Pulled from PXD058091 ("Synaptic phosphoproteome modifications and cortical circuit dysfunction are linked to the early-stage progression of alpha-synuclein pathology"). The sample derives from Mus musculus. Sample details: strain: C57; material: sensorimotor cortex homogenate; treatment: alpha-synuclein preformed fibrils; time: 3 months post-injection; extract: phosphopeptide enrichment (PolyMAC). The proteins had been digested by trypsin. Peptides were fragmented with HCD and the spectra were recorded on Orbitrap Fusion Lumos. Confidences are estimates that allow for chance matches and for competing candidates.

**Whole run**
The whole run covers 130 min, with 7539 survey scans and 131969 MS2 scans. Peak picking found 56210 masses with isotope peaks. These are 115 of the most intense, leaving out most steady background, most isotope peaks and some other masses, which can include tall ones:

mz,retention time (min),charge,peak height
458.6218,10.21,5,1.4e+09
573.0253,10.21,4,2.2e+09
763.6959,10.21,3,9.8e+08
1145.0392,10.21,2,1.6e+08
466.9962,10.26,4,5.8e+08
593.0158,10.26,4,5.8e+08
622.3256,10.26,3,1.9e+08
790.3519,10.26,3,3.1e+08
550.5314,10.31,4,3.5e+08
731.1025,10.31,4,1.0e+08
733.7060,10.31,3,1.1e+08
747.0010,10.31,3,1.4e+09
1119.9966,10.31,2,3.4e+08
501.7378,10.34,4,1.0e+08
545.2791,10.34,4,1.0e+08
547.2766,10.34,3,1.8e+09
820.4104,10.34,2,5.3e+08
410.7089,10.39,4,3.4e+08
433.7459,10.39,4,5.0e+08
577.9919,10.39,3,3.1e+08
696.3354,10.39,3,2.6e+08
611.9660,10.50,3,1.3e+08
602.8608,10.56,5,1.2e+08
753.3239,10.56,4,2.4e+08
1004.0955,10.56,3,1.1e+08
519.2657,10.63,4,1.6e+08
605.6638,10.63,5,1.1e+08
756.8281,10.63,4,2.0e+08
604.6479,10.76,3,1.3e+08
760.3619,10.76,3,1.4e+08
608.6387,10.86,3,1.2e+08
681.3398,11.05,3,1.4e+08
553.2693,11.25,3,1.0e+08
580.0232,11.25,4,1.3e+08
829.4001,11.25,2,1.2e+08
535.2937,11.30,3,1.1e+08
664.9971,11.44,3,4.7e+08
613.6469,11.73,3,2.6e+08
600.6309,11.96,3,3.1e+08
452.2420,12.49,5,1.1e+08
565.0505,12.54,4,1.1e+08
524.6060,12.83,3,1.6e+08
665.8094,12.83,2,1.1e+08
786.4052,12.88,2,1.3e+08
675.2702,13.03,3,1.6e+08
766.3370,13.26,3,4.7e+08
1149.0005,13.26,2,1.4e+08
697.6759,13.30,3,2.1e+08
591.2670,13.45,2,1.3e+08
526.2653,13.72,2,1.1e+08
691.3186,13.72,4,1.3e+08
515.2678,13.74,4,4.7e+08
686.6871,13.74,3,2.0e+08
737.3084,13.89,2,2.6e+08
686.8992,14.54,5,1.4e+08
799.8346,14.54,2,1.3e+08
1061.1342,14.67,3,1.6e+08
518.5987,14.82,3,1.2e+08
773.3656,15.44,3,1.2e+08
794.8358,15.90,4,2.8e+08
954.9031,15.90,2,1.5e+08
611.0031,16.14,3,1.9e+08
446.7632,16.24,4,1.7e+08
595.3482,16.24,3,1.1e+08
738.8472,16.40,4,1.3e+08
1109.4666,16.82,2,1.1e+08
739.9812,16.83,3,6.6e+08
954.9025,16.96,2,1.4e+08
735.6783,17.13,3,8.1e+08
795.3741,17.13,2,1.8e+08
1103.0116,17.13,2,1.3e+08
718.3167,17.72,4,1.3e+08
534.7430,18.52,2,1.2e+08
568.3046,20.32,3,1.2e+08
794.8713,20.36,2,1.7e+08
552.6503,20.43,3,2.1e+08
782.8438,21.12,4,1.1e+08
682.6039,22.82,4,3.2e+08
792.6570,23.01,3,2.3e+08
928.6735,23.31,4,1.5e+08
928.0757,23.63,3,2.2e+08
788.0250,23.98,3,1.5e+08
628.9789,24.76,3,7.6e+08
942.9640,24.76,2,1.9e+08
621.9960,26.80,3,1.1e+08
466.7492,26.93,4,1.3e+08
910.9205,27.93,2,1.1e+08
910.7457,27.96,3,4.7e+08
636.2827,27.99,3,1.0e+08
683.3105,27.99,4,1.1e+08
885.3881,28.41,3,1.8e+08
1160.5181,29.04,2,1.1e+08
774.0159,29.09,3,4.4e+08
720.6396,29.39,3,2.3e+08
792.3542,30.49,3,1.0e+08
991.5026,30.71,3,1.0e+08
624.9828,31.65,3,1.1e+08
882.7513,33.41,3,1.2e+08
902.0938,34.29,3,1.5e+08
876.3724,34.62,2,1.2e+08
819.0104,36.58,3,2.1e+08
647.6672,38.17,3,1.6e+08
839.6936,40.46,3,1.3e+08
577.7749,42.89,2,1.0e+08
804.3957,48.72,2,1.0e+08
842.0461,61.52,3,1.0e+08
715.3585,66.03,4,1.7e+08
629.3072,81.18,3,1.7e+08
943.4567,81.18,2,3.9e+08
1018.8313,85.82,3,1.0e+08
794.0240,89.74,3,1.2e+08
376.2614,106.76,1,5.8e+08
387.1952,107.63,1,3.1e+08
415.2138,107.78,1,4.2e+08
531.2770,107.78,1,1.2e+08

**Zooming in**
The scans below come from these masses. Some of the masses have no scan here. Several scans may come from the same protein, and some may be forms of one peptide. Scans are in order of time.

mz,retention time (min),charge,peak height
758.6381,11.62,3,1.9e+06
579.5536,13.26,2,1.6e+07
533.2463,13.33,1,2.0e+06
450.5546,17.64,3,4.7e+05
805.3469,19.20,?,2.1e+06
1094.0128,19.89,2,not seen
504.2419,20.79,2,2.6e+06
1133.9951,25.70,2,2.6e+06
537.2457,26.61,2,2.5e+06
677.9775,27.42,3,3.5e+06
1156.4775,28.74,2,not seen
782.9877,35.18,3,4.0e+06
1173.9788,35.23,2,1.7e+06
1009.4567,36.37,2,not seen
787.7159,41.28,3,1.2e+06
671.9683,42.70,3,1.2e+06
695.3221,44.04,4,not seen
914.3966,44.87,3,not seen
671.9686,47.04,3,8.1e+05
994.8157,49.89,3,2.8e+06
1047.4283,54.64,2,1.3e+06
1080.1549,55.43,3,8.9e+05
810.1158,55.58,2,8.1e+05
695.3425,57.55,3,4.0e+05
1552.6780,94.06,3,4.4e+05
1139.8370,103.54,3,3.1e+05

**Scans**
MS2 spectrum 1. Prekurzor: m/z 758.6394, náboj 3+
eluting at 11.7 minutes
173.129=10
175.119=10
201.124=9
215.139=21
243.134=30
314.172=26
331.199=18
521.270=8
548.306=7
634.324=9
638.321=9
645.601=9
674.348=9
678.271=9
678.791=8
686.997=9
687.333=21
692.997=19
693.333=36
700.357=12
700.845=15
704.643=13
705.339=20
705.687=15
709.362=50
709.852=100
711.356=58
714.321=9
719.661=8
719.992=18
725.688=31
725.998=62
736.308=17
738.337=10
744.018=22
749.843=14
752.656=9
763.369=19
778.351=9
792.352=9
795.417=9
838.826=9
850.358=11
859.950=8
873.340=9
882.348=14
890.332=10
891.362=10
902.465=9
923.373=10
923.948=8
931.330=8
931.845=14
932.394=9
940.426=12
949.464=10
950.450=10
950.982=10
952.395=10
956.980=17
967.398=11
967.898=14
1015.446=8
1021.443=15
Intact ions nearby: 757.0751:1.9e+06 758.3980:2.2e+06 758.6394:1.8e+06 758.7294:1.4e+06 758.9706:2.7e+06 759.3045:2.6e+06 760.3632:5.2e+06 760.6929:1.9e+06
Sequences that fit:
1) LEAVSHTSDM[Oxidation]HC[Carbamidomethyl]GYGDS[Phospho]PSK, high, 90%
Fragment matches: 331.199 (y3+), 890.332 (y8+), 931.330 (y16++), 243.134 (b2+), 314.172 (b3+), 792.352 (y8-H3PO4+), 952.395 (y9-H3PO4+), 838.826 (y15-H3PO4++), 882.348 (y16-H3PO4++), 967.398 (y18-H3PO4++), 923.373 (b17-H3PO4++), 215.139 (a2+), 967.898 (y18-H3PO4++ iso1)

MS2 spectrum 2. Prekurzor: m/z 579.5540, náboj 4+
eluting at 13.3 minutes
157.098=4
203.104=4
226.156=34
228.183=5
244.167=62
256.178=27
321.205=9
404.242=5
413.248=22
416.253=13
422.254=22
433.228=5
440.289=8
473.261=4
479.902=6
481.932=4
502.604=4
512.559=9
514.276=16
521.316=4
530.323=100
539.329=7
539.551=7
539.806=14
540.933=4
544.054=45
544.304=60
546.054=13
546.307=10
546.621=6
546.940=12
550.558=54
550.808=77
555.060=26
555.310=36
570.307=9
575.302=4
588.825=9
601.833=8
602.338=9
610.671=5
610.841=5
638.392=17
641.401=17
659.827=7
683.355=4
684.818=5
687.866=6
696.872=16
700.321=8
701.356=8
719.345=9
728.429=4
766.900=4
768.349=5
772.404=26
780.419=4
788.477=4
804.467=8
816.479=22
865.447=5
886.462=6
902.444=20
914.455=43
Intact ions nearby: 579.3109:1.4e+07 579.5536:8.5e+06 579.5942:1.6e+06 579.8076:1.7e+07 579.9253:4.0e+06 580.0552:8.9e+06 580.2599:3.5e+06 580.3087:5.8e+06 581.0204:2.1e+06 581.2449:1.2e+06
Sequences that fit:
1) SGPKPFSAPKPQTS[Phospho]PSPKPATK, moderate, 75%
2) SGPKPFSAPKPQT[Phospho]SPSPKPATK, very low, 15%
Too few site-determining ions to place the modification firmly.
Fragment matches, taking the likeliest candidate: 416.253 (y4+), 641.401 (y6+), 321.205 (y6++), 728.429 (y7+), 413.248 (y8++), 659.827 (y12++), 772.404 (b8+), 404.242 (y8-H2O++), 610.841 (y12-H3PO4++), 683.355 (b7-H2O+), 696.872 (b14-H3PO4++), 555.060 (precursor-H3PO4++++), 575.302 (precursor-NH3++++), 555.310 (precursor-H3PO4++++ iso1)

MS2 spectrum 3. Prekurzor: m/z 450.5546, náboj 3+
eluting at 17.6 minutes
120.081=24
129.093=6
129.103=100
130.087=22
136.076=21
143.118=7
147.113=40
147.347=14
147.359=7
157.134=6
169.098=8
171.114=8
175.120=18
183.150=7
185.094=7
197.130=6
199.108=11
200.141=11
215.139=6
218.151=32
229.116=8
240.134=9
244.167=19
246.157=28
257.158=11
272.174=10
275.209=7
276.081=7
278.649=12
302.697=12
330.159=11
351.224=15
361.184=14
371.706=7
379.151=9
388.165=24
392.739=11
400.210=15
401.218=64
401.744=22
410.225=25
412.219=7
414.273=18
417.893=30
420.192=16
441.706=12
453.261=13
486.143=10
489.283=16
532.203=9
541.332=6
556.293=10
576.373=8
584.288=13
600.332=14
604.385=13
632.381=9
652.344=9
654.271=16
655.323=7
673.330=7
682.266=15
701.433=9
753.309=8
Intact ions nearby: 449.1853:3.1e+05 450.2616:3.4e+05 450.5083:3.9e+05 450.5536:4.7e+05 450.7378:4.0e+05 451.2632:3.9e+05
Sequences that fit:
1) RGS[Phospho]LGFYKDAR, very high, 99%
Fragment matches: 175.120 (y1+), 246.157 (y2+), 361.184 (y3+), 489.283 (y4+), 652.344 (y5+), 400.210 (y6++), 453.261 (b5-H3PO4+), 600.332 (b6-H3PO4+), 417.893 (precursor-H3PO4+++), 120.081 (imm(F)), 136.076 (imm(Y))

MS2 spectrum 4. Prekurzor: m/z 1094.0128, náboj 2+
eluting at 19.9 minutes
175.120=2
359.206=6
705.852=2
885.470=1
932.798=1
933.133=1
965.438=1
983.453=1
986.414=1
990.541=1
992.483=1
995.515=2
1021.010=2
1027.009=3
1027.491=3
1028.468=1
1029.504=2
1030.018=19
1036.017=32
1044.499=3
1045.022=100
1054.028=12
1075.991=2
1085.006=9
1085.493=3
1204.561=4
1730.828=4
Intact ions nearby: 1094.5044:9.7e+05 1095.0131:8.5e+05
Sequences that fit:
1) RQSSVTSQSQDVASLSS[Phospho]PSR, low, 45%
2) RQSSVTSQSQDVAS[Phospho]LSSPSR, very low, 10%
3) RQSSVTSQSQDVASLS[Phospho]SPSR, very low, 5%
Too few site-determining ions to place the modification firmly.
Fragment matches, taking the likeliest candidate: 175.120 (y1+), 359.206 (y3+), 983.453 (y9+), 1204.561 (b11+), 885.470 (y9-H3PO4+), 965.438 (y9-H2O+), 1730.828 (b17-H3PO4+), 1045.022 (precursor-H3PO4++), 1085.006 (precursor-H2O++), 1085.493 (precursor-NH3++)

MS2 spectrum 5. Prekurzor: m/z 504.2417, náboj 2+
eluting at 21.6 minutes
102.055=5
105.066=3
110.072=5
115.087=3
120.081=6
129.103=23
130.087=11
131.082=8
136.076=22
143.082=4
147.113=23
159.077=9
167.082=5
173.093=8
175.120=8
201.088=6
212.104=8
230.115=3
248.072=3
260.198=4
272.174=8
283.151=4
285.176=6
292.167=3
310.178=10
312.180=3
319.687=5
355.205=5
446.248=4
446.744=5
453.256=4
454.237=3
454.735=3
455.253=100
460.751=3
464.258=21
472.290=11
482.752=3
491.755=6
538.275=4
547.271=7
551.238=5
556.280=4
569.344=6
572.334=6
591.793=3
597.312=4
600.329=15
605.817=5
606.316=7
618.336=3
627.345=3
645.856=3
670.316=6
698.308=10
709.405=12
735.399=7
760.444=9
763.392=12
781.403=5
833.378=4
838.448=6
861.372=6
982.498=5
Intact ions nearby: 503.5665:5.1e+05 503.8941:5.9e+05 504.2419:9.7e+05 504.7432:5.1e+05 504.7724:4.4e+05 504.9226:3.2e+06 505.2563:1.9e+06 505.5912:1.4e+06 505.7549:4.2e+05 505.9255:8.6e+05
Sequences that fit:
1) RGS[Phospho]LGFYK, very high, 98%
Fragment matches: 147.113 (y1+), 310.178 (y2+), 551.238 (b5+), 698.308 (b6+), 861.372 (b7+), 129.103 (y1-H2O+), 130.087 (y1-NH3+), 292.167 (y2-H2O+), 283.151 (b3-H3PO4+), 453.256 (b5-H3PO4+), 600.329 (b6-H3PO4+), 763.392 (b7-H3PO4+), 670.316 (a6+), 833.378 (a7+), 455.253 (precursor-H3PO4++), 120.081 (imm(F)), 136.076 (imm(Y))

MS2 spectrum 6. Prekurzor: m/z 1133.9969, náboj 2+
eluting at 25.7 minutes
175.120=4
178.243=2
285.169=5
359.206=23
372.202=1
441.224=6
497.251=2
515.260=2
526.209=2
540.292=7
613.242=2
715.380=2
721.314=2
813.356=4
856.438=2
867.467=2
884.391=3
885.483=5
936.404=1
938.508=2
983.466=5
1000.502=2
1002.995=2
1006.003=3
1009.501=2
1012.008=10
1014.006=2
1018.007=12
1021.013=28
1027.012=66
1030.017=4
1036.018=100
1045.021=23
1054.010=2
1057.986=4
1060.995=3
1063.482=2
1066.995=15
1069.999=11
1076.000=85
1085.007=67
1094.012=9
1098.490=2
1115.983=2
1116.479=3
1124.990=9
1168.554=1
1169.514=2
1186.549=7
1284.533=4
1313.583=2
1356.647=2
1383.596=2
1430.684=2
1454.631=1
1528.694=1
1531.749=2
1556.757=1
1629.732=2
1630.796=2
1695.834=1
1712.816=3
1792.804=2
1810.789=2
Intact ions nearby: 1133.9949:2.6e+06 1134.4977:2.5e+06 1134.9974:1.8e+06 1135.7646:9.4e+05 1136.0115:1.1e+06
Sequences that fit:
1) RQSS[Phospho]VTSQSQDVASLSS[Phospho]PSR, high, 90%
Fragment matches: 175.120 (y1+), 359.206 (y3+), 526.209 (y4+), 613.242 (y5+), 813.356 (y7+), 884.391 (y8+), 983.466 (y9+), 1098.490 (y10+), 1313.583 (y12+), 721.314 (y13++), 1528.694 (y14+), 1629.732 (y15+), 285.169 (b2+), 372.202 (b3+), 1169.514 (b10+), 1284.533 (b11+), 1383.596 (b12+), 1454.631 (b13+), 515.260 (y5-H3PO4+), 715.380 (y7-H3PO4+), 885.483 (y9-H3PO4+), 1000.502 (y10-H3PO4+), 1430.684 (y14-H3PO4+), 1531.749 (y15-H3PO4+), 1630.796 (y16-H3PO4+), 441.224 (b4-H3PO4+), 540.292 (b5-H3PO4+), 856.438 (b8-H3PO4+), 936.404 (b8-H2O+), 1186.549 (b11-H3PO4+), 1356.647 (b13-H3PO4+), 1556.757 (b15-H3PO4+), 1810.789 (b17-H3PO4+), 1085.007 (precursor-H3PO4++), 1124.990 (precursor-H2O++)

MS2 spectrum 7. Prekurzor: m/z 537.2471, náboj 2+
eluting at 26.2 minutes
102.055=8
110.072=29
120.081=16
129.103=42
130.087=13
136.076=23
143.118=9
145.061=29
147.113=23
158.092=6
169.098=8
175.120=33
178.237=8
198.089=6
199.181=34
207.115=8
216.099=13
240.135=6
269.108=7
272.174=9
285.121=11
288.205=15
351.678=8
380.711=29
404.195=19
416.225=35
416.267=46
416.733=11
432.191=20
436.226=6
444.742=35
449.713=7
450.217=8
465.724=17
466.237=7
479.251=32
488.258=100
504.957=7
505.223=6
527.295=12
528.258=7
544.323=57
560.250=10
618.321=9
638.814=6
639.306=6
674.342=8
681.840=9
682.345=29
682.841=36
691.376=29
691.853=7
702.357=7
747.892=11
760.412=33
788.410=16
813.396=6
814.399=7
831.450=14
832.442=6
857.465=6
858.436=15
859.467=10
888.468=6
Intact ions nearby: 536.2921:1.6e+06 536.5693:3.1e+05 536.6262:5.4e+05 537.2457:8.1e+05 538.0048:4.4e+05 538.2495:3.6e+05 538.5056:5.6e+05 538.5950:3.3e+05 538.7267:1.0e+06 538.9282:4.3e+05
Sequences that fit:
1) SGAS[Phospho]FQGALR, very high, 99%
Fragment matches: 175.120 (y1+), 288.205 (y2+), 416.267 (y4+), 544.323 (y5+), 145.061 (b2+), 216.099 (b3+), 158.092 (y1-NH3+), 527.295 (y5-NH3+), 760.412 (y7-H3PO4+), 380.711 (y7-H3PO4++), 831.450 (y8-H3PO4+), 416.225 (y8-H3PO4++), 888.468 (y9-H3PO4+), 444.742 (y9-H3PO4++), 198.089 (b3-H2O+), 285.121 (b4-H3PO4+), 432.191 (b5-H3PO4+), 560.250 (b6-H3PO4+), 488.258 (precursor-H3PO4++), 404.195 (FQGA internal), 120.081 (imm(F))

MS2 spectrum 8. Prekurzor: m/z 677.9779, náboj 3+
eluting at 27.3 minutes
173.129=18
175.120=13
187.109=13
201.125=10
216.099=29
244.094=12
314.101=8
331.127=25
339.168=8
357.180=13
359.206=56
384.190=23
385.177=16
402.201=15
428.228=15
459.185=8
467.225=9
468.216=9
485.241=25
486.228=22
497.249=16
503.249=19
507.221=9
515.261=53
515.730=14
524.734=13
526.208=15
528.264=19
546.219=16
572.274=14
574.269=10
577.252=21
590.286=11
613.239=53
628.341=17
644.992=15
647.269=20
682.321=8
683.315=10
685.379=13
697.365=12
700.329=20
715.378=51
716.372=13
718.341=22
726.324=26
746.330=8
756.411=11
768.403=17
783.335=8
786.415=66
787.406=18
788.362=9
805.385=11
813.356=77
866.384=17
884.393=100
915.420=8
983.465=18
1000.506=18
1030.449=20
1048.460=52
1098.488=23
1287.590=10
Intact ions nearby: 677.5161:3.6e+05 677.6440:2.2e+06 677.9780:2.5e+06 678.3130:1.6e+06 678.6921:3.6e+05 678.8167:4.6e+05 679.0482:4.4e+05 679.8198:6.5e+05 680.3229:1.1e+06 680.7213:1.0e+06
Sequences that fit:
1) QSSVTSQSQDVASLSS[Phospho]PSR selected as M+1, very high, 98%
Fragment matches: 175.120 (y1+), 359.206 (y3+), 526.208 (y4+), 613.239 (y5+), 726.324 (y6+), 813.356 (y7+), 884.393 (y8+), 983.465 (y9+), 1098.488 (y10+), 216.099 (b2+), 402.201 (b4+), 503.249 (b5+), 590.286 (b6+), 718.341 (b7+), 1048.460 (b10+), 428.228 (y4-H3PO4+), 515.261 (y5-H3PO4+), 628.341 (y6-H3PO4+), 715.378 (y7-H3PO4+), 786.415 (y8-H3PO4+), 866.384 (y8-H2O+), 1000.506 (y10-H3PO4+), 384.190 (b4-H2O+), 385.177 (b4-NH3+), 485.241 (b5-H2O+), 572.274 (b6-H2O+), 700.329 (b7-H2O+), 915.420 (b9-H2O+), 1030.449 (b10-H2O+), 1287.590 (b13-H2O+), 173.129 (VT-CO internal), 187.109 (SV internal), 201.125 (VT internal), 244.094 (QD internal), 331.127 (SQD internal), 459.185 (QSQD internal)

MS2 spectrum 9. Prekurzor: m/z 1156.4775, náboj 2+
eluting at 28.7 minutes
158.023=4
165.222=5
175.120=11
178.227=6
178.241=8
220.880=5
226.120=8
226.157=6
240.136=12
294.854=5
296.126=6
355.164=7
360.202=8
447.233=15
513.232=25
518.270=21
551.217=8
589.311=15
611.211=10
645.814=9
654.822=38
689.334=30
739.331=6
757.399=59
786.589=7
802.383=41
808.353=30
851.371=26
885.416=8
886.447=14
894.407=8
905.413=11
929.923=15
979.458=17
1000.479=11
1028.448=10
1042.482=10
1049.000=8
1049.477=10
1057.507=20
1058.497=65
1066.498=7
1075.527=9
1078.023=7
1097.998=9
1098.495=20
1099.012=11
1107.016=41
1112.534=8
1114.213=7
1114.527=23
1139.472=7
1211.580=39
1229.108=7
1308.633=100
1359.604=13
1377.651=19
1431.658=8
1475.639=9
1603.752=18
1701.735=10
Sequences that fit:
1) ASVAS[Phospho]DPES[Phospho]PPGGNEPAAASGQR, low, 50%
2) AS[Phospho]VASDPES[Phospho]PPGGNEPAAASGQR, low, 50%
Too few site-determining ions to place the modification firmly.
Fragment matches, taking the likeliest candidate: 175.120 (y1+), 360.202 (y3+), 447.233 (y4+), 518.270 (y5+), 589.311 (y6+), 757.399 (y8+), 886.447 (y9+), 1000.479 (y10+), 1057.507 (y11+), 1114.527 (y12+), 1211.580 (y13+), 1308.633 (y14+), 654.822 (y14++), 1475.639 (y15+), 1701.735 (y17+), 851.371 (y17++), 611.211 (b6+), 645.814 (y14-H2O++), 1377.651 (y15-H3PO4+), 689.334 (y15-H3PO4++), 1603.752 (y17-H3PO4+), 802.383 (y17-H3PO4++), 1028.448 (y21-H3PO4++), 240.136 (b3-H2O+), 513.232 (b6-H3PO4+), 739.331 (b8-H3PO4+)

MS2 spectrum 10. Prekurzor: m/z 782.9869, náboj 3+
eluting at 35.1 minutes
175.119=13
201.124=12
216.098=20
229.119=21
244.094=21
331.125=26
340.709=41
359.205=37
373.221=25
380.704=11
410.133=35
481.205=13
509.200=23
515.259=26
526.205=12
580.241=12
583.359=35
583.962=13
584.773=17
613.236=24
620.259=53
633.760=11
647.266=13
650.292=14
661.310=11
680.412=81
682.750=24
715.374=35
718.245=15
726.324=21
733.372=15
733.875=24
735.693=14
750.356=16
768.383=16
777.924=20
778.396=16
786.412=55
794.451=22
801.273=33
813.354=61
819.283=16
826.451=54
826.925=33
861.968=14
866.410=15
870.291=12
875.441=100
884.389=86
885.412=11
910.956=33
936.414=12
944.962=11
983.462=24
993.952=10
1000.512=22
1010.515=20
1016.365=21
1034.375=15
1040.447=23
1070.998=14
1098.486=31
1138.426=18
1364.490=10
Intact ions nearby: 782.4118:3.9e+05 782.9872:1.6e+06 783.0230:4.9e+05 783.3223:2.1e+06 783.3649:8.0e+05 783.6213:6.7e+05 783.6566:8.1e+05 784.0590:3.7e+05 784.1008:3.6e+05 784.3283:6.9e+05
Relative to scan 6, the neutral mass is about 79.96 Da heavier. The peaks in common include that scan's y1+, y3+, y4+, y5+, y7+, y8+, y9+ and y10+. Moved by the same mass: scan 6's b11+ to 1364.490.
Sequences that fit:
1) RQS[Phospho]S[Phospho]VTSQSQDVASLSS[Phospho]PSR, high, 90%
Fragment matches: 175.119 (y1+), 359.205 (y3+), 526.205 (y4+), 613.236 (y5+), 726.324 (y6+), 813.354 (y7+), 884.389 (y8+), 983.462 (y9+), 1098.486 (y10+), 819.283 (b6+), 1034.375 (b8+), 1364.490 (b11+), 682.750 (b11++), 515.259 (y5-H3PO4+), 715.374 (y7-H3PO4+), 786.412 (y8-H3PO4+), 1000.512 (y10-H3PO4+), 620.259 (b5-H3PO4+), 801.273 (b6-H2O+), 1016.365 (b8-H2O+), 633.760 (b11-H3PO4++), 331.125 (SQD internal)

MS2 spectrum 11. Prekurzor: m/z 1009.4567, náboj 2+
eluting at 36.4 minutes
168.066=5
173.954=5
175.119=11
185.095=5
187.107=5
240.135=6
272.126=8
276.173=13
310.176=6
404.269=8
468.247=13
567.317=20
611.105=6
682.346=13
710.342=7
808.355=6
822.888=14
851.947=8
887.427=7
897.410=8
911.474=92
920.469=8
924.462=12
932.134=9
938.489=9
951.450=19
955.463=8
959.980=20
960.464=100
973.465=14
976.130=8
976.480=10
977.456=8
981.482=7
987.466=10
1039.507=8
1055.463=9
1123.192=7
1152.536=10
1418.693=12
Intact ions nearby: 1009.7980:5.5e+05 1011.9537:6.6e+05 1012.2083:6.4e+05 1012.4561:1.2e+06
Sequences that fit:
1) FKKS[Phospho]QS[Phospho]IDEIDVGTYK, very high, 99%
Fragment matches: 310.176 (y2+), 468.247 (y4+), 567.317 (y5+), 682.346 (y6+), 924.462 (y8+), 1039.507 (y9+), 276.173 (b2+), 404.269 (b3+), 822.888 (y14-H3PO4++), 887.427 (b15-H3PO4++), 960.464 (precursor-H3PO4++), 272.126 (DVG internal)

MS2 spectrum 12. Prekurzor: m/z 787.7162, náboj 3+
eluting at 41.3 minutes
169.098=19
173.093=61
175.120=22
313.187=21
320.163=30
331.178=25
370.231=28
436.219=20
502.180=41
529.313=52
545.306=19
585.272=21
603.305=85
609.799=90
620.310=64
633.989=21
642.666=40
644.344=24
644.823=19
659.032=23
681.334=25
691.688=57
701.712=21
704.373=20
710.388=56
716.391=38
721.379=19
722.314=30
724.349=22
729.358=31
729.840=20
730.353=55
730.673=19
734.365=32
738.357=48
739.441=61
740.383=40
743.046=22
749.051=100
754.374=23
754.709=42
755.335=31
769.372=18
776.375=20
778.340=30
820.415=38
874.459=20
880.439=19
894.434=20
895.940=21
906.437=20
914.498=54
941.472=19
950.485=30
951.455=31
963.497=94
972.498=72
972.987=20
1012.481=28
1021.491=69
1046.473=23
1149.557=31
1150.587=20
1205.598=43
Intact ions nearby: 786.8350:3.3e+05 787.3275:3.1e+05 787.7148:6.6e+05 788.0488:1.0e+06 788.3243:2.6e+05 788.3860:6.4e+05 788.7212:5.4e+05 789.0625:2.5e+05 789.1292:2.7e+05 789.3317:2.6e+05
Sequences that fit:
1) TAFPSKLETT[Phospho]PTTS[Phospho]PLPERK, moderate, 75%
2) TAFPSKLETT[Phospho]PTT[Phospho]SPLPERK, very low, 5%
Too few site-determining ions to place the modification firmly.
Fragment matches, taking the likeliest candidate: 529.313 (y4+), 739.441 (y6+), 370.231 (y6++), 906.437 (y7+), 1205.598 (y10+), 603.305 (y10++), 1021.491 (y17++), 730.353 (y18+++), 173.093 (b2+), 320.163 (b3+), 874.459 (b8+), 313.187 (y5-NH3++), 644.823 (y11-H3PO4++), 972.498 (y17-H3PO4++), 1012.481 (y17-H2O++)

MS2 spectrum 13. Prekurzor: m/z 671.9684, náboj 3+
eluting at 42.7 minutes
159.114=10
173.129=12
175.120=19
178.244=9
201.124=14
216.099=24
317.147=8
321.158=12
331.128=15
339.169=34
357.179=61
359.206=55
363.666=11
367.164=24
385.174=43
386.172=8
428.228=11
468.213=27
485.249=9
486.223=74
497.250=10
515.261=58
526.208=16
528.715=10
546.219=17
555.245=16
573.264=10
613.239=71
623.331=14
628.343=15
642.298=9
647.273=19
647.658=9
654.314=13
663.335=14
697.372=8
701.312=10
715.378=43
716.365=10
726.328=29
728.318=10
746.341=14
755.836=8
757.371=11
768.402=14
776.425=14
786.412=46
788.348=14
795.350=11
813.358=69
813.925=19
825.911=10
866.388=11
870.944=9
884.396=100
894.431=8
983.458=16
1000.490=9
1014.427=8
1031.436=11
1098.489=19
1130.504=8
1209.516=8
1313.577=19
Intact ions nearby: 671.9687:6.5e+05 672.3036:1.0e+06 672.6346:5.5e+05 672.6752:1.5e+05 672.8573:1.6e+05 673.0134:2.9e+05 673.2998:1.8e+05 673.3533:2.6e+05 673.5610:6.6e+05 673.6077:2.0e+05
Against scan 6, this peptide measures about 253.10 Da lighter. Shared peaks include that scan's y3+, y4+, y5+, y7+, y8+, y9+, y10+ and y12+. Shifted by that mass: scan 6's b11+ to 1031.436 (b10+ here), b12+ to 1130.504 (b11+ here).
Sequences that fit:
1) [Gln->pyro-Glu]-QSSVTSQSQDVASLSS[Phospho]PSR, very high, 99%
Fragment matches: 175.120 (y1+), 359.206 (y3+), 526.208 (y4+), 613.239 (y5+), 726.328 (y6+), 363.666 (y6++), 813.358 (y7+), 884.396 (y8+), 983.458 (y9+), 1098.489 (y10+), 1313.577 (y12+), 385.174 (b4+), 486.223 (b5+), 573.264 (b6+), 701.312 (b7+), 788.348 (b8+), 1031.436 (b10+), 1130.504 (b11+), 428.228 (y4-H3PO4+), 515.261 (y5-H3PO4+), 628.343 (y6-H3PO4+), 715.378 (y7-H3PO4+), 795.350 (y7-H2O+), 786.412 (y8-H3PO4+), 866.388 (y8-H2O+), 1209.516 (y11-NH3+), 755.836 (y14-H2O++), 367.164 (b4-H2O+), 468.213 (b5-H2O+), 555.245 (b6-H2O+), 357.179 (a4+), 173.129 (VT-CO internal), 201.124 (VT internal), 216.099 (SQ internal), 317.147 (TSQ internal), 331.128 (SQD internal)

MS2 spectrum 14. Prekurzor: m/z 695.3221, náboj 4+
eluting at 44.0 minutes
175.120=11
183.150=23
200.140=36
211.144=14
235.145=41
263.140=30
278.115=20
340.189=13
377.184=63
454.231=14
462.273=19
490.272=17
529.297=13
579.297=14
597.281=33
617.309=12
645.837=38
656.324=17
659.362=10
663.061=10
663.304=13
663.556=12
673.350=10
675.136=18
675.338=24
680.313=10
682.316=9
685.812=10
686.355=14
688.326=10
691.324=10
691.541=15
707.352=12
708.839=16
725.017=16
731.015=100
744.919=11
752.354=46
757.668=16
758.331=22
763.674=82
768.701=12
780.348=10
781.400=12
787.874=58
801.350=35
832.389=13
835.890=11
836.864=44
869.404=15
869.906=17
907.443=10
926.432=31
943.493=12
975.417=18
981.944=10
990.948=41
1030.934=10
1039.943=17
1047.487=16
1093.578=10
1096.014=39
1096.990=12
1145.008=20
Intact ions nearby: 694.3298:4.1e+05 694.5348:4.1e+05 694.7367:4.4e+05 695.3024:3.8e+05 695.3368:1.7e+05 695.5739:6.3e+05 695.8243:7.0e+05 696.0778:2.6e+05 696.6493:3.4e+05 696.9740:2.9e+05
Sequences that fit:
1) VYNIPLENYASGSDHLGS[Phospho]HERPDK, very high, 98%
Fragment matches: 781.400 (y6+), 801.350 (y14++), 836.864 (y15++), 975.417 (y17++), 1039.943 (y18++), 1145.008 (y20++), 763.674 (y20+++), 263.140 (b2+), 377.184 (b3+), 490.272 (b4+), 943.493 (b8+), 907.443 (y8-H3PO4+), 454.231 (y8-H3PO4++), 579.297 (y10-H3PO4++), 708.839 (y13-H3PO4++), 752.354 (y14-H3PO4++), 787.874 (y15-H3PO4++), 869.404 (y16-H3PO4++), 926.432 (y17-H3PO4++), 990.948 (y18-H3PO4++), 1030.934 (y18-H2O++), 1047.487 (y19-H3PO4++), 1096.014 (y20-H3PO4++), 235.145 (a2+), 462.273 (a4+), 183.150 (IP-CO internal), 211.144 (IP internal), 278.115 (YN internal), 340.189 (PLE internal), 869.906 (y16-H3PO4++ iso1)

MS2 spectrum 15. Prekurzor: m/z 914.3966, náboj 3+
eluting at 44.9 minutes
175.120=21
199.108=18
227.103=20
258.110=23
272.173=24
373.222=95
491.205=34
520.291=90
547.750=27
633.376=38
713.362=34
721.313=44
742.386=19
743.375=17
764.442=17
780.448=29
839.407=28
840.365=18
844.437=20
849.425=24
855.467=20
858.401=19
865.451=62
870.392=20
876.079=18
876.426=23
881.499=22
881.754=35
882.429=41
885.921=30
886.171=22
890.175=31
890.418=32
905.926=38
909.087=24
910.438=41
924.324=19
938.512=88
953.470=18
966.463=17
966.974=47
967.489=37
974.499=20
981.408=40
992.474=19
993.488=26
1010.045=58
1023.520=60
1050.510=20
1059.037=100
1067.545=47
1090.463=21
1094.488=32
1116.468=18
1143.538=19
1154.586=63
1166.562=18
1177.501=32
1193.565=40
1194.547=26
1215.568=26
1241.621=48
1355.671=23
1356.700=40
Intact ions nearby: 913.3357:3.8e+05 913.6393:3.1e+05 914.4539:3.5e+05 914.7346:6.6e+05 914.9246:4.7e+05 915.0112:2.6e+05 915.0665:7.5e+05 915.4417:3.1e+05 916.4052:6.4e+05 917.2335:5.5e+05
Sequences that fit:
1) M[Oxidation]QKEFGEDLVEQNSSYVQDS[Phospho]PSK, low, 45%
2) M[Oxidation]QKEFGEDLVEQNSSYVQDSPS[Phospho]K, very low, 10%
Too few site-determining ions to place the modification firmly.
Fragment matches, taking the likeliest candidate: 840.365 (y7+), 1090.463 (y9+), 1177.501 (y10+), 981.408 (b8+), 491.205 (b8++), 1094.488 (b9+), 547.750 (b9++), 1193.565 (b10+), 742.386 (y7-H3PO4+), 992.474 (y9-H3PO4+), 881.754 (precursor-H3PO4+++)

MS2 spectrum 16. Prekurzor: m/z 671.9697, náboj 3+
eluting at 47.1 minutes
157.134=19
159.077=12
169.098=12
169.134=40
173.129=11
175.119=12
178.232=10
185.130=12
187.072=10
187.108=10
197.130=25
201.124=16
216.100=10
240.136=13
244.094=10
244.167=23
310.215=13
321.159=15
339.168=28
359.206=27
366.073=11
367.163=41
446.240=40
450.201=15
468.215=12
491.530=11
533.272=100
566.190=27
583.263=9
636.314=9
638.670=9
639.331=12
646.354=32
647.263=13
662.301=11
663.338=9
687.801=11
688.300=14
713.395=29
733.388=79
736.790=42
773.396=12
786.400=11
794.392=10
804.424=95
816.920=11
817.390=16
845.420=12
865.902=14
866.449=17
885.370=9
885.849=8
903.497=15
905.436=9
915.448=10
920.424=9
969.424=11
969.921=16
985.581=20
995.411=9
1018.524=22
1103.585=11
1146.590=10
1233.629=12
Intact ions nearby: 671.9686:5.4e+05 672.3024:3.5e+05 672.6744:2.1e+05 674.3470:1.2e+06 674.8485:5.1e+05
Sequences that fit:
1) [Gln->pyro-Glu]-QS[Phospho]SVTSQSQDVASLSSPSR, low, 55%
2) [Gln->pyro-Glu]-QSS[Phospho]VTSQSQDVASLSSPSR, low, 40%
Too few site-determining ions to place the modification firmly.
Fragment matches, taking the likeliest candidate: 175.119 (y1+), 359.206 (y3+), 446.240 (y4+), 533.272 (y5+), 646.354 (y6+), 733.388 (y7+), 804.424 (y8+), 903.497 (y9+), 1018.524 (y10+), 1146.590 (y11+), 1233.629 (y12+), 366.073 (b3+), 566.190 (b5+), 367.163 (b4-H3PO4+), 468.215 (b5-H3PO4+), 159.077 (AS internal), 169.098 (SV-H2O internal), 173.129 (VT-CO internal), 187.108 (SV internal), 201.124 (VT internal), 216.100 (SQ internal), 244.094 (QD internal)

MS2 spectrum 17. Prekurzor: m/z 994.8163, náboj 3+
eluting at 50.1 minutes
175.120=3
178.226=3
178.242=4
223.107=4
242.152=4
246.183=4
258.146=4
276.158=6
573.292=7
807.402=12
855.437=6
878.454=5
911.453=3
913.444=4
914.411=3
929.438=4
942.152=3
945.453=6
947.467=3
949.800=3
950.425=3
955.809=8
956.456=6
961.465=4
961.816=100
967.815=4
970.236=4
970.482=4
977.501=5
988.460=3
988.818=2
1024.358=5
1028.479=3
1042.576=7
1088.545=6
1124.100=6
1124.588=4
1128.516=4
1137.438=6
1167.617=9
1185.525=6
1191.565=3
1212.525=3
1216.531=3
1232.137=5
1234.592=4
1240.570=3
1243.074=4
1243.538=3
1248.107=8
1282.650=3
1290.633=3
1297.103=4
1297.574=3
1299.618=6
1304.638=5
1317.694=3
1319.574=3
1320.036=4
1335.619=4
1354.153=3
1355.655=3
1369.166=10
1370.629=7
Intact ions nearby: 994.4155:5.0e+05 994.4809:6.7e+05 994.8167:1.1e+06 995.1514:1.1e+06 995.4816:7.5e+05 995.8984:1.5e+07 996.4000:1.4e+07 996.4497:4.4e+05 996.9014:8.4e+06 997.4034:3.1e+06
Sequences that fit:
1) S[Phospho]YSTESYGASQTRPVSARPTMAALLEK selected as M+1, low, 55%
2) SYS[Phospho]TESYGASQTRPVSARPTMAALLEK selected as M+1, very low, 25%
3) SYST[Phospho]ESYGASQTRPVSARPTMAALLEK selected as M+1, very low, 10%
Too few site-determining ions to place the modification firmly.
Fragment matches, taking the likeliest candidate: 276.158 (y2+), 1042.576 (y20++), 1124.100 (y21++), 1167.617 (y22++), 1232.137 (y23++), 1282.650 (y24++), 1240.570 (b23++), 1297.103 (b24++), 258.146 (y2-H2O+), 1191.565 (b23-H3PO4++), 1248.107 (b24-H3PO4++), 1304.638 (b25-H3PO4++), 1369.166 (b26-H3PO4++), 961.816 (precursor-H3PO4+++), 988.460 (precursor-H2O+++)

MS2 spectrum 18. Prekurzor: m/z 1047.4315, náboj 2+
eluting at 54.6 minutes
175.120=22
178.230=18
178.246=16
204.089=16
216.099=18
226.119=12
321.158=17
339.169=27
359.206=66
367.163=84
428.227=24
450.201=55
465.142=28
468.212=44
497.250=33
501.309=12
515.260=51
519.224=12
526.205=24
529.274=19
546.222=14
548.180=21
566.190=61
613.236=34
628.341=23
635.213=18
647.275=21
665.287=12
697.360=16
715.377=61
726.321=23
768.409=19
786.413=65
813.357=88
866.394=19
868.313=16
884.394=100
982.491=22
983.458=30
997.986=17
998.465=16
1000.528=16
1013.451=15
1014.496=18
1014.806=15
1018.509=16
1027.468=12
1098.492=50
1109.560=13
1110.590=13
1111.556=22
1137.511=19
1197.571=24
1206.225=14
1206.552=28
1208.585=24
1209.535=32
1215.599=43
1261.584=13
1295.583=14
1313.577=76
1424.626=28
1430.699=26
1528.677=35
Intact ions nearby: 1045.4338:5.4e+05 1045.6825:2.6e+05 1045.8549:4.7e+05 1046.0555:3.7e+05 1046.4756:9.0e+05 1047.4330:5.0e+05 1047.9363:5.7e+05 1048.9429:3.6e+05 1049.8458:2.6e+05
Sequences that fit:
1) [Gln->pyro-Glu]-QS[Phospho]SVTSQSQDVASLSS[Phospho]PSR, low, 50%
2) [Gln->pyro-Glu]-QSS[Phospho]VTSQSQDVASLSS[Phospho]PSR, low, 50%
Too few site-determining ions to place the modification firmly.
Fragment matches, taking the likeliest candidate: 175.120 (y1+), 359.206 (y3+), 526.205 (y4+), 613.236 (y5+), 726.321 (y6+), 813.357 (y7+), 884.394 (y8+), 983.458 (y9+), 1098.492 (y10+), 1313.577 (y12+), 1528.677 (y14+), 465.142 (b4+), 566.190 (b5+), 868.313 (b8+), 428.227 (y4-H3PO4+), 515.260 (y5-H3PO4+), 628.341 (y6-H3PO4+), 715.377 (y7-H3PO4+), 786.413 (y8-H3PO4+), 866.394 (y8-H2O+), 1209.535 (y11-NH3+), 1215.599 (y12-H3PO4+), 1295.583 (y12-H2O+), 1424.626 (y13-NH3+), 1430.699 (y14-H3PO4+), 367.163 (b4-H3PO4+), 468.212 (b5-H3PO4+), 548.180 (b5-H2O+), 635.213 (b6-H2O+), 216.099 (SQ internal)

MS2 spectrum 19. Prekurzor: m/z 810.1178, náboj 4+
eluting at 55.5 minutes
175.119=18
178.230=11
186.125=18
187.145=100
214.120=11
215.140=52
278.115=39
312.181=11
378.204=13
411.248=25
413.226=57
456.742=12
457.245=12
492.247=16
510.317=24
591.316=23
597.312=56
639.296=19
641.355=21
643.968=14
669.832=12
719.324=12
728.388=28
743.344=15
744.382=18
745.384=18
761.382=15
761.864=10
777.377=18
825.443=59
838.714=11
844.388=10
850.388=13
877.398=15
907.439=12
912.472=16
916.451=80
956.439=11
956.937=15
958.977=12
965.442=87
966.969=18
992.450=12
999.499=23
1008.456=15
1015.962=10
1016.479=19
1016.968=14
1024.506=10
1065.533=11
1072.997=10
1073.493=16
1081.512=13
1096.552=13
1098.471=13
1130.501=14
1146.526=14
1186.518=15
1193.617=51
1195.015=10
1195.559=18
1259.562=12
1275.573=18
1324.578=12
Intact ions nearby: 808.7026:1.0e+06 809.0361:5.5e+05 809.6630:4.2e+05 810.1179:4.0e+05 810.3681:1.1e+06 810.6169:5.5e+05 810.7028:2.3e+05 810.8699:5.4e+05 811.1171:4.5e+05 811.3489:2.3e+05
Sequences that fit:
1) TLYNVEEEDNTPSTHFS[Phospho]PPSSPSMVVHR, low, 60%
2) TLYNVEEEDNTPS[Phospho]THFSPPSSPSMVVHR, very low, 20%
3) TLYNVEEEDNTPST[Phospho]HFSPPSSPSMVVHR, very low, 15%
Too few site-determining ions to place the modification firmly.
Fragment matches, taking the likeliest candidate: 175.119 (y1+), 312.181 (y2+), 411.248 (y3+), 510.317 (y4+), 641.355 (y5+), 728.388 (y6+), 825.443 (y7+), 413.226 (y7++), 912.472 (y8+), 456.742 (y8++), 999.499 (y9+), 1096.552 (y10+), 1193.617 (y11+), 597.312 (y11++), 965.442 (y17++), 643.968 (y17+++), 1015.962 (y18++), 1072.997 (y19++), 1130.501 (y20++), 1195.015 (y21++), 215.140 (b2+), 378.204 (b3+), 492.247 (b4+), 591.316 (b5+), 916.451 (y17-H3PO4++), 956.439 (y17-H2O++), 956.937 (y17-NH3++), 966.969 (y18-H3PO4++), 1081.512 (y20-H3PO4++), 1186.518 (y21-NH3++), 187.145 (a2+), 186.125 (NV-CO internal), 214.120 (NV internal), 278.115 (YN internal), 457.245 (y8++ iso1), 1073.493 (y19++ iso1)

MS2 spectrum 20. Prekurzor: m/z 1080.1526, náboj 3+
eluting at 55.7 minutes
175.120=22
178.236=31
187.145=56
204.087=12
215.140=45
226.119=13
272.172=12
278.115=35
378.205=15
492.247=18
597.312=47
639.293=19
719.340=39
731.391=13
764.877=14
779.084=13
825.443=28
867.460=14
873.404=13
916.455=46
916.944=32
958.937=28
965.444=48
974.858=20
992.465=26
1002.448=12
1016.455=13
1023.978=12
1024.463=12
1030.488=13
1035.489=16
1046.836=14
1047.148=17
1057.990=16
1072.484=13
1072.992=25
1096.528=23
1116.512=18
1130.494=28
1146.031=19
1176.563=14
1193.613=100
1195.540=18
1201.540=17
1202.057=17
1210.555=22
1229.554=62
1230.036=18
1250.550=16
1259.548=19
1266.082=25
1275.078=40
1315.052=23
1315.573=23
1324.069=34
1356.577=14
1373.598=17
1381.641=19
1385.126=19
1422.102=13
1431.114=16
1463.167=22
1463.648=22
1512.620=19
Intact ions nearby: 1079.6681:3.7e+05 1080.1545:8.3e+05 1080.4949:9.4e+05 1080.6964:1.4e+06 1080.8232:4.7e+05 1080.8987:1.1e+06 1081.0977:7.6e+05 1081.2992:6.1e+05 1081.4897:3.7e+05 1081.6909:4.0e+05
Sequences that fit:
1) TLYNVEEEDNTPSTHFS[Phospho]PPSSPSMVVHR selected as M+1, moderate, 75%
2) TLYNVEEEDNTPST[Phospho]HFSPPSSPSMVVHR selected as M+1, very low, 15%
3) TLYNVEEEDNTPS[Phospho]THFSPPSSPSMVVHR selected as M+1, very low, 5%
Too few site-determining ions to place the modification firmly.
Fragment matches, taking the likeliest candidate: 175.120 (y1+), 825.443 (y7+), 1193.613 (y11+), 597.312 (y11++), 873.404 (y15++), 965.444 (y17++), 1072.992 (y19++), 1130.494 (y20++), 1259.548 (y22++), 1324.069 (y23++), 1373.598 (y24++), 215.140 (b2+), 378.205 (b3+), 492.247 (b4+), 1463.648 (b26++), 916.455 (y17-H3PO4++), 1146.031 (y21-H3PO4++), 1210.555 (y22-H3PO4++), 1250.550 (y22-H2O++), 1275.078 (y23-H3PO4++), 1315.052 (y23-H2O++), 1381.641 (y25-H3PO4++), 1422.102 (y25-NH3++), 1463.167 (y26-H3PO4++), 1315.573 (b24-H3PO4++), 187.145 (a2+), 1047.148 (precursor-H3PO4+++), 278.115 (YN internal)

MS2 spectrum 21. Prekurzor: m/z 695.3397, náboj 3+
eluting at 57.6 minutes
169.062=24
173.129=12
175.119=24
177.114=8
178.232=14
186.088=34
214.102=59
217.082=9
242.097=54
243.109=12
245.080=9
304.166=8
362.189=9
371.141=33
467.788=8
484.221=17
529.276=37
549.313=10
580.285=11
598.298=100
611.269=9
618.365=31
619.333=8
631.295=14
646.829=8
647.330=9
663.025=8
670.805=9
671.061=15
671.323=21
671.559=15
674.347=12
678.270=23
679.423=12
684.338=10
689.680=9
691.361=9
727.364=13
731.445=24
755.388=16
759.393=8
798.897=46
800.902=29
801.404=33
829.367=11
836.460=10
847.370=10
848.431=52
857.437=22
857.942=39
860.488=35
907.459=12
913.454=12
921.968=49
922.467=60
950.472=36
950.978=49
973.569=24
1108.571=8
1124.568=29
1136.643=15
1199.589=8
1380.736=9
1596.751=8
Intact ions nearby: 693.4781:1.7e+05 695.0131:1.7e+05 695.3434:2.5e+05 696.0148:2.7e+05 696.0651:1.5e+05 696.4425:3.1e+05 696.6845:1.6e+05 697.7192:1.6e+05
Sequences that fit:
1) [Acetyl]-MAAAPFLKHWRT[Phospho]TFER, very low, 15%
2) [Acetyl]-MAAAPFLKHWRTT[Phospho]FER, very low, 15%
Too few site-determining ions to place the modification firmly.
Fragment matches, taking the likeliest candidate: 175.119 (y1+), 304.166 (y2+), 670.805 (y9++), 727.364 (y10++), 800.902 (y11++), 484.221 (b5+), 631.295 (b6+), 598.298 (b10++), 801.404 (y11++ iso1)
Looks chimeric with: GQGFVSEDEYLEISDIKR/3 at m/z 695.68, with 186.088 (b2+), 243.109 (b3+), 731.445 (y6+), 860.488 (y7+), 973.569 (y8+), 1136.643 (y9+)

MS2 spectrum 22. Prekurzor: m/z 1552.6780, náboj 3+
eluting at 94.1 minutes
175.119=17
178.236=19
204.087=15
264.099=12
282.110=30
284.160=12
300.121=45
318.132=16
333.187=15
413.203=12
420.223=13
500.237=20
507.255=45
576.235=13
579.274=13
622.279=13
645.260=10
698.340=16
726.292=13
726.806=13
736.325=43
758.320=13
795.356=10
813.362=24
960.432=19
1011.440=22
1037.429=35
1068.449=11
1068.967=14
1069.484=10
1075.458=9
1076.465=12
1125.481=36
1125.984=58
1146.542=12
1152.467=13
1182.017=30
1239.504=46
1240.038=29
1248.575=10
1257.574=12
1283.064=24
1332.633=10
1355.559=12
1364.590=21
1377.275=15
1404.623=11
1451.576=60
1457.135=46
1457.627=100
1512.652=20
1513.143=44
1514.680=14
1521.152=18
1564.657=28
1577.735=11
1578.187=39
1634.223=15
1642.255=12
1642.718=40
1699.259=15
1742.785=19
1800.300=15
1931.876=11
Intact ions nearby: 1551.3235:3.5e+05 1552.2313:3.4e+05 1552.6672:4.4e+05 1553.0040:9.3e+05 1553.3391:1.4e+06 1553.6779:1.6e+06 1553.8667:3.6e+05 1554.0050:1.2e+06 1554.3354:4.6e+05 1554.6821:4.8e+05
Sequences that fit:
1) [Acetyl]-SSTLS[Phospho]PTDFDSLEIQGQYSDINNRWDLPDSDWDNDSSSAR, high, 85%
Fragment matches: 175.119 (y1+), 333.187 (y3+), 420.223 (y4+), 507.255 (y5+), 622.279 (y6+), 736.325 (y7+), 1037.429 (y9+), 1152.467 (y10+), 1239.504 (y11+), 1451.576 (y13+), 726.292 (y13++), 1564.657 (y14+), 1011.440 (y17++), 1068.449 (y18++), 1125.481 (y19++), 1182.017 (y20++), 1283.064 (y22++), 1364.590 (y23++), 1457.135 (y25++), 1521.152 (y26++), 318.132 (b3+), 1512.652 (y26-NH3++), 300.121 (b3-H2O+), 413.203 (b4-H2O+), 500.237 (b5-H3PO4+), 698.340 (b7-H3PO4+), 813.362 (b8-H3PO4+), 960.432 (b9-H3PO4+), 1075.458 (b10-H3PO4+), 1355.559 (b12-H2O+), 1404.623 (b13-H3PO4+), 1642.718 (b28-H2O++), 576.235 (PTDFD internal), 1076.465 (b10-H3PO4+ iso1), 1125.984 (y19++ iso1), 1457.627 (y25++ iso1), 1513.143 (y26-NH3++ iso1)

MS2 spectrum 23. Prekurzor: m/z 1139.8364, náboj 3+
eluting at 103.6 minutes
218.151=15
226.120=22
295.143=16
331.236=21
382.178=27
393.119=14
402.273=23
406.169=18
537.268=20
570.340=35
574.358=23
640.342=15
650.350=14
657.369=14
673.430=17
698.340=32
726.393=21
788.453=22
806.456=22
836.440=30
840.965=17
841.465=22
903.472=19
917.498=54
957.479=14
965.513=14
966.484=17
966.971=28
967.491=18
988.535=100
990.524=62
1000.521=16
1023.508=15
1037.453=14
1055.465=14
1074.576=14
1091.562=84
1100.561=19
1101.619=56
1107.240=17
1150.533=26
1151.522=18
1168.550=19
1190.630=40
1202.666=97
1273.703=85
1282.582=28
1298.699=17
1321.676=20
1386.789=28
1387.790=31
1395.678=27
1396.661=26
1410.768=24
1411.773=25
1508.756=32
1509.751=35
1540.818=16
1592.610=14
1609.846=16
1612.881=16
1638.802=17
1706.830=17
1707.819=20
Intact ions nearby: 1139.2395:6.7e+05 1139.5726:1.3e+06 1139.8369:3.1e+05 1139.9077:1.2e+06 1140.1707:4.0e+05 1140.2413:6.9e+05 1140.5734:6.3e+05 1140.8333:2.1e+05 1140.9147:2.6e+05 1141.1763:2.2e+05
Sequences that fit:
1) YAFMPLIDDS[Phospho]DDEVEEFMVTSENLTEGIK, high, 90%
Fragment matches: 903.472 (y8+), 990.524 (y9+), 1091.562 (y10+), 1190.630 (y11+), 1321.676 (y12+), 382.178 (b3+), 836.440 (b7+), 1592.610 (b13+)

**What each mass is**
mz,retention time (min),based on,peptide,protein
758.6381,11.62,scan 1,LEAVSHTSDM[Oxidation]HC[Carbamidomethyl]GYGDS[Phospho]PSK,Cap1
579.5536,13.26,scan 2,SGPKPFSAPKPQTS[Phospho]PSPKPATK (site uncertain),Cap1
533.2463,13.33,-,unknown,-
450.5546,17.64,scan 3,RGS[Phospho]LGFYKDAR,Sptbn2
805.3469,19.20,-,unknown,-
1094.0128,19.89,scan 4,RQSSVTSQSQDVASLSS[Phospho]PSR (only a guess),"Atp2b2, if the peptide is right"
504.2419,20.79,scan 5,RGS[Phospho]LGFYK,Sptbn2
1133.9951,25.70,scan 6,RQSS[Phospho]VTSQSQDVASLSS[Phospho]PSR,Atp2b2
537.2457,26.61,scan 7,SGAS[Phospho]FQGALR,Atp2b2
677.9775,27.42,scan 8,QSSVTSQSQDVASLSS[Phospho]PSR selected as M+1,Atp2b2
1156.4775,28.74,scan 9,ASVAS[Phospho]DPES[Phospho]PPGGNEPAAASGQR (site uncertain),Rnmt
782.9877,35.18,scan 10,RQS[Phospho]S[Phospho]VTSQSQDVASLSS[Phospho]PSR,Atp2b2
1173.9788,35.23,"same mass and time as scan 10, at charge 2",RQS[Phospho]S[Phospho]VTSQSQDVASLSS[Phospho]PSR,Atp2b2
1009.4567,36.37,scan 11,FKKS[Phospho]QS[Phospho]IDEIDVGTYK,Lrrc7
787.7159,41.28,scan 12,TAFPSKLETT[Phospho]PTTS[Phospho]PLPERK (site uncertain),Lrrc7
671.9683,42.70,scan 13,[Gln->pyro-Glu]-QSSVTSQSQDVASLSS[Phospho]PSR,Atp2b2
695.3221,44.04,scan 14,VYNIPLENYASGSDHLGS[Phospho]HERPDK,Lrrc7
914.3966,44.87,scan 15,M[Oxidation]QKEFGEDLVEQNSSYVQDS[Phospho]PSK (only a guess),"Rnmt, if the peptide is right"
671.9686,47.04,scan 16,[Gln->pyro-Glu]-QS[Phospho]SVTSQSQDVASLSSPSR (site uncertain),Atp2b2
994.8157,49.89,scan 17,S[Phospho]YSTESYGASQTRPVSARPTMAALLEK selected as M+1 (site uncertain),Lrrc7
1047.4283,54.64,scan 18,[Gln->pyro-Glu]-QS[Phospho]SVTSQSQDVASLSS[Phospho]PSR (site uncertain),Atp2b2
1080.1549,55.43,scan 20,TLYNVEEEDNTPSTHFS[Phospho]PPSSPSMVVHR selected as M+1 (site uncertain),Grm1
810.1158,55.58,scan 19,TLYNVEEEDNTPSTHFS[Phospho]PPSSPSMVVHR (site uncertain),Grm1
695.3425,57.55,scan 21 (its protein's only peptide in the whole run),[Acetyl]-MAAAPFLKHWRT[Phospho]TFER (only a guess),"Man2c1, if the peptide is right (rests on one peptide)"
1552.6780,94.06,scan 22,[Acetyl]-SSTLS[Phospho]PTDFDSLEIQGQYSDINNRWDLPDSDWDNDSSSAR,Sptbn2
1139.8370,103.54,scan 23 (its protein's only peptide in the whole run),YAFMPLIDDS[Phospho]DDEVEEFMVTSENLTEGIK,Tmem87b (rests on one peptide)

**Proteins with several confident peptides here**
- Scans 1 and 2: 2 peptides of Adenylyl cyclase-associated protein 1 (Cap1, P40124). These scans cover residues 18-37 and 294-315 of its 474 residues.
- Scans 3, 5 and 22: 3 peptides of Spectrin beta chain (Sptbn2, Q68FG2). These scans cover residues 2-41 and 2252-2262 of its 2388 residues.
- Scans 6, 7, 8, 10, 13, 16 and 18: 3 peptides of Calcium-transporting ATPase (Atp2b2, S4R1C4). These scans cover residues 1104-1133 of its 1154 residues. Scan 4 may belong here too.
- Scans 11, 12, 14 and 17: 4 peptides of Leucine-rich repeat-containing protein 7 (Lrrc7, Q80TE7). These scans cover residues 856-875, 944-983 and 1204-1230 of its 1490 residues.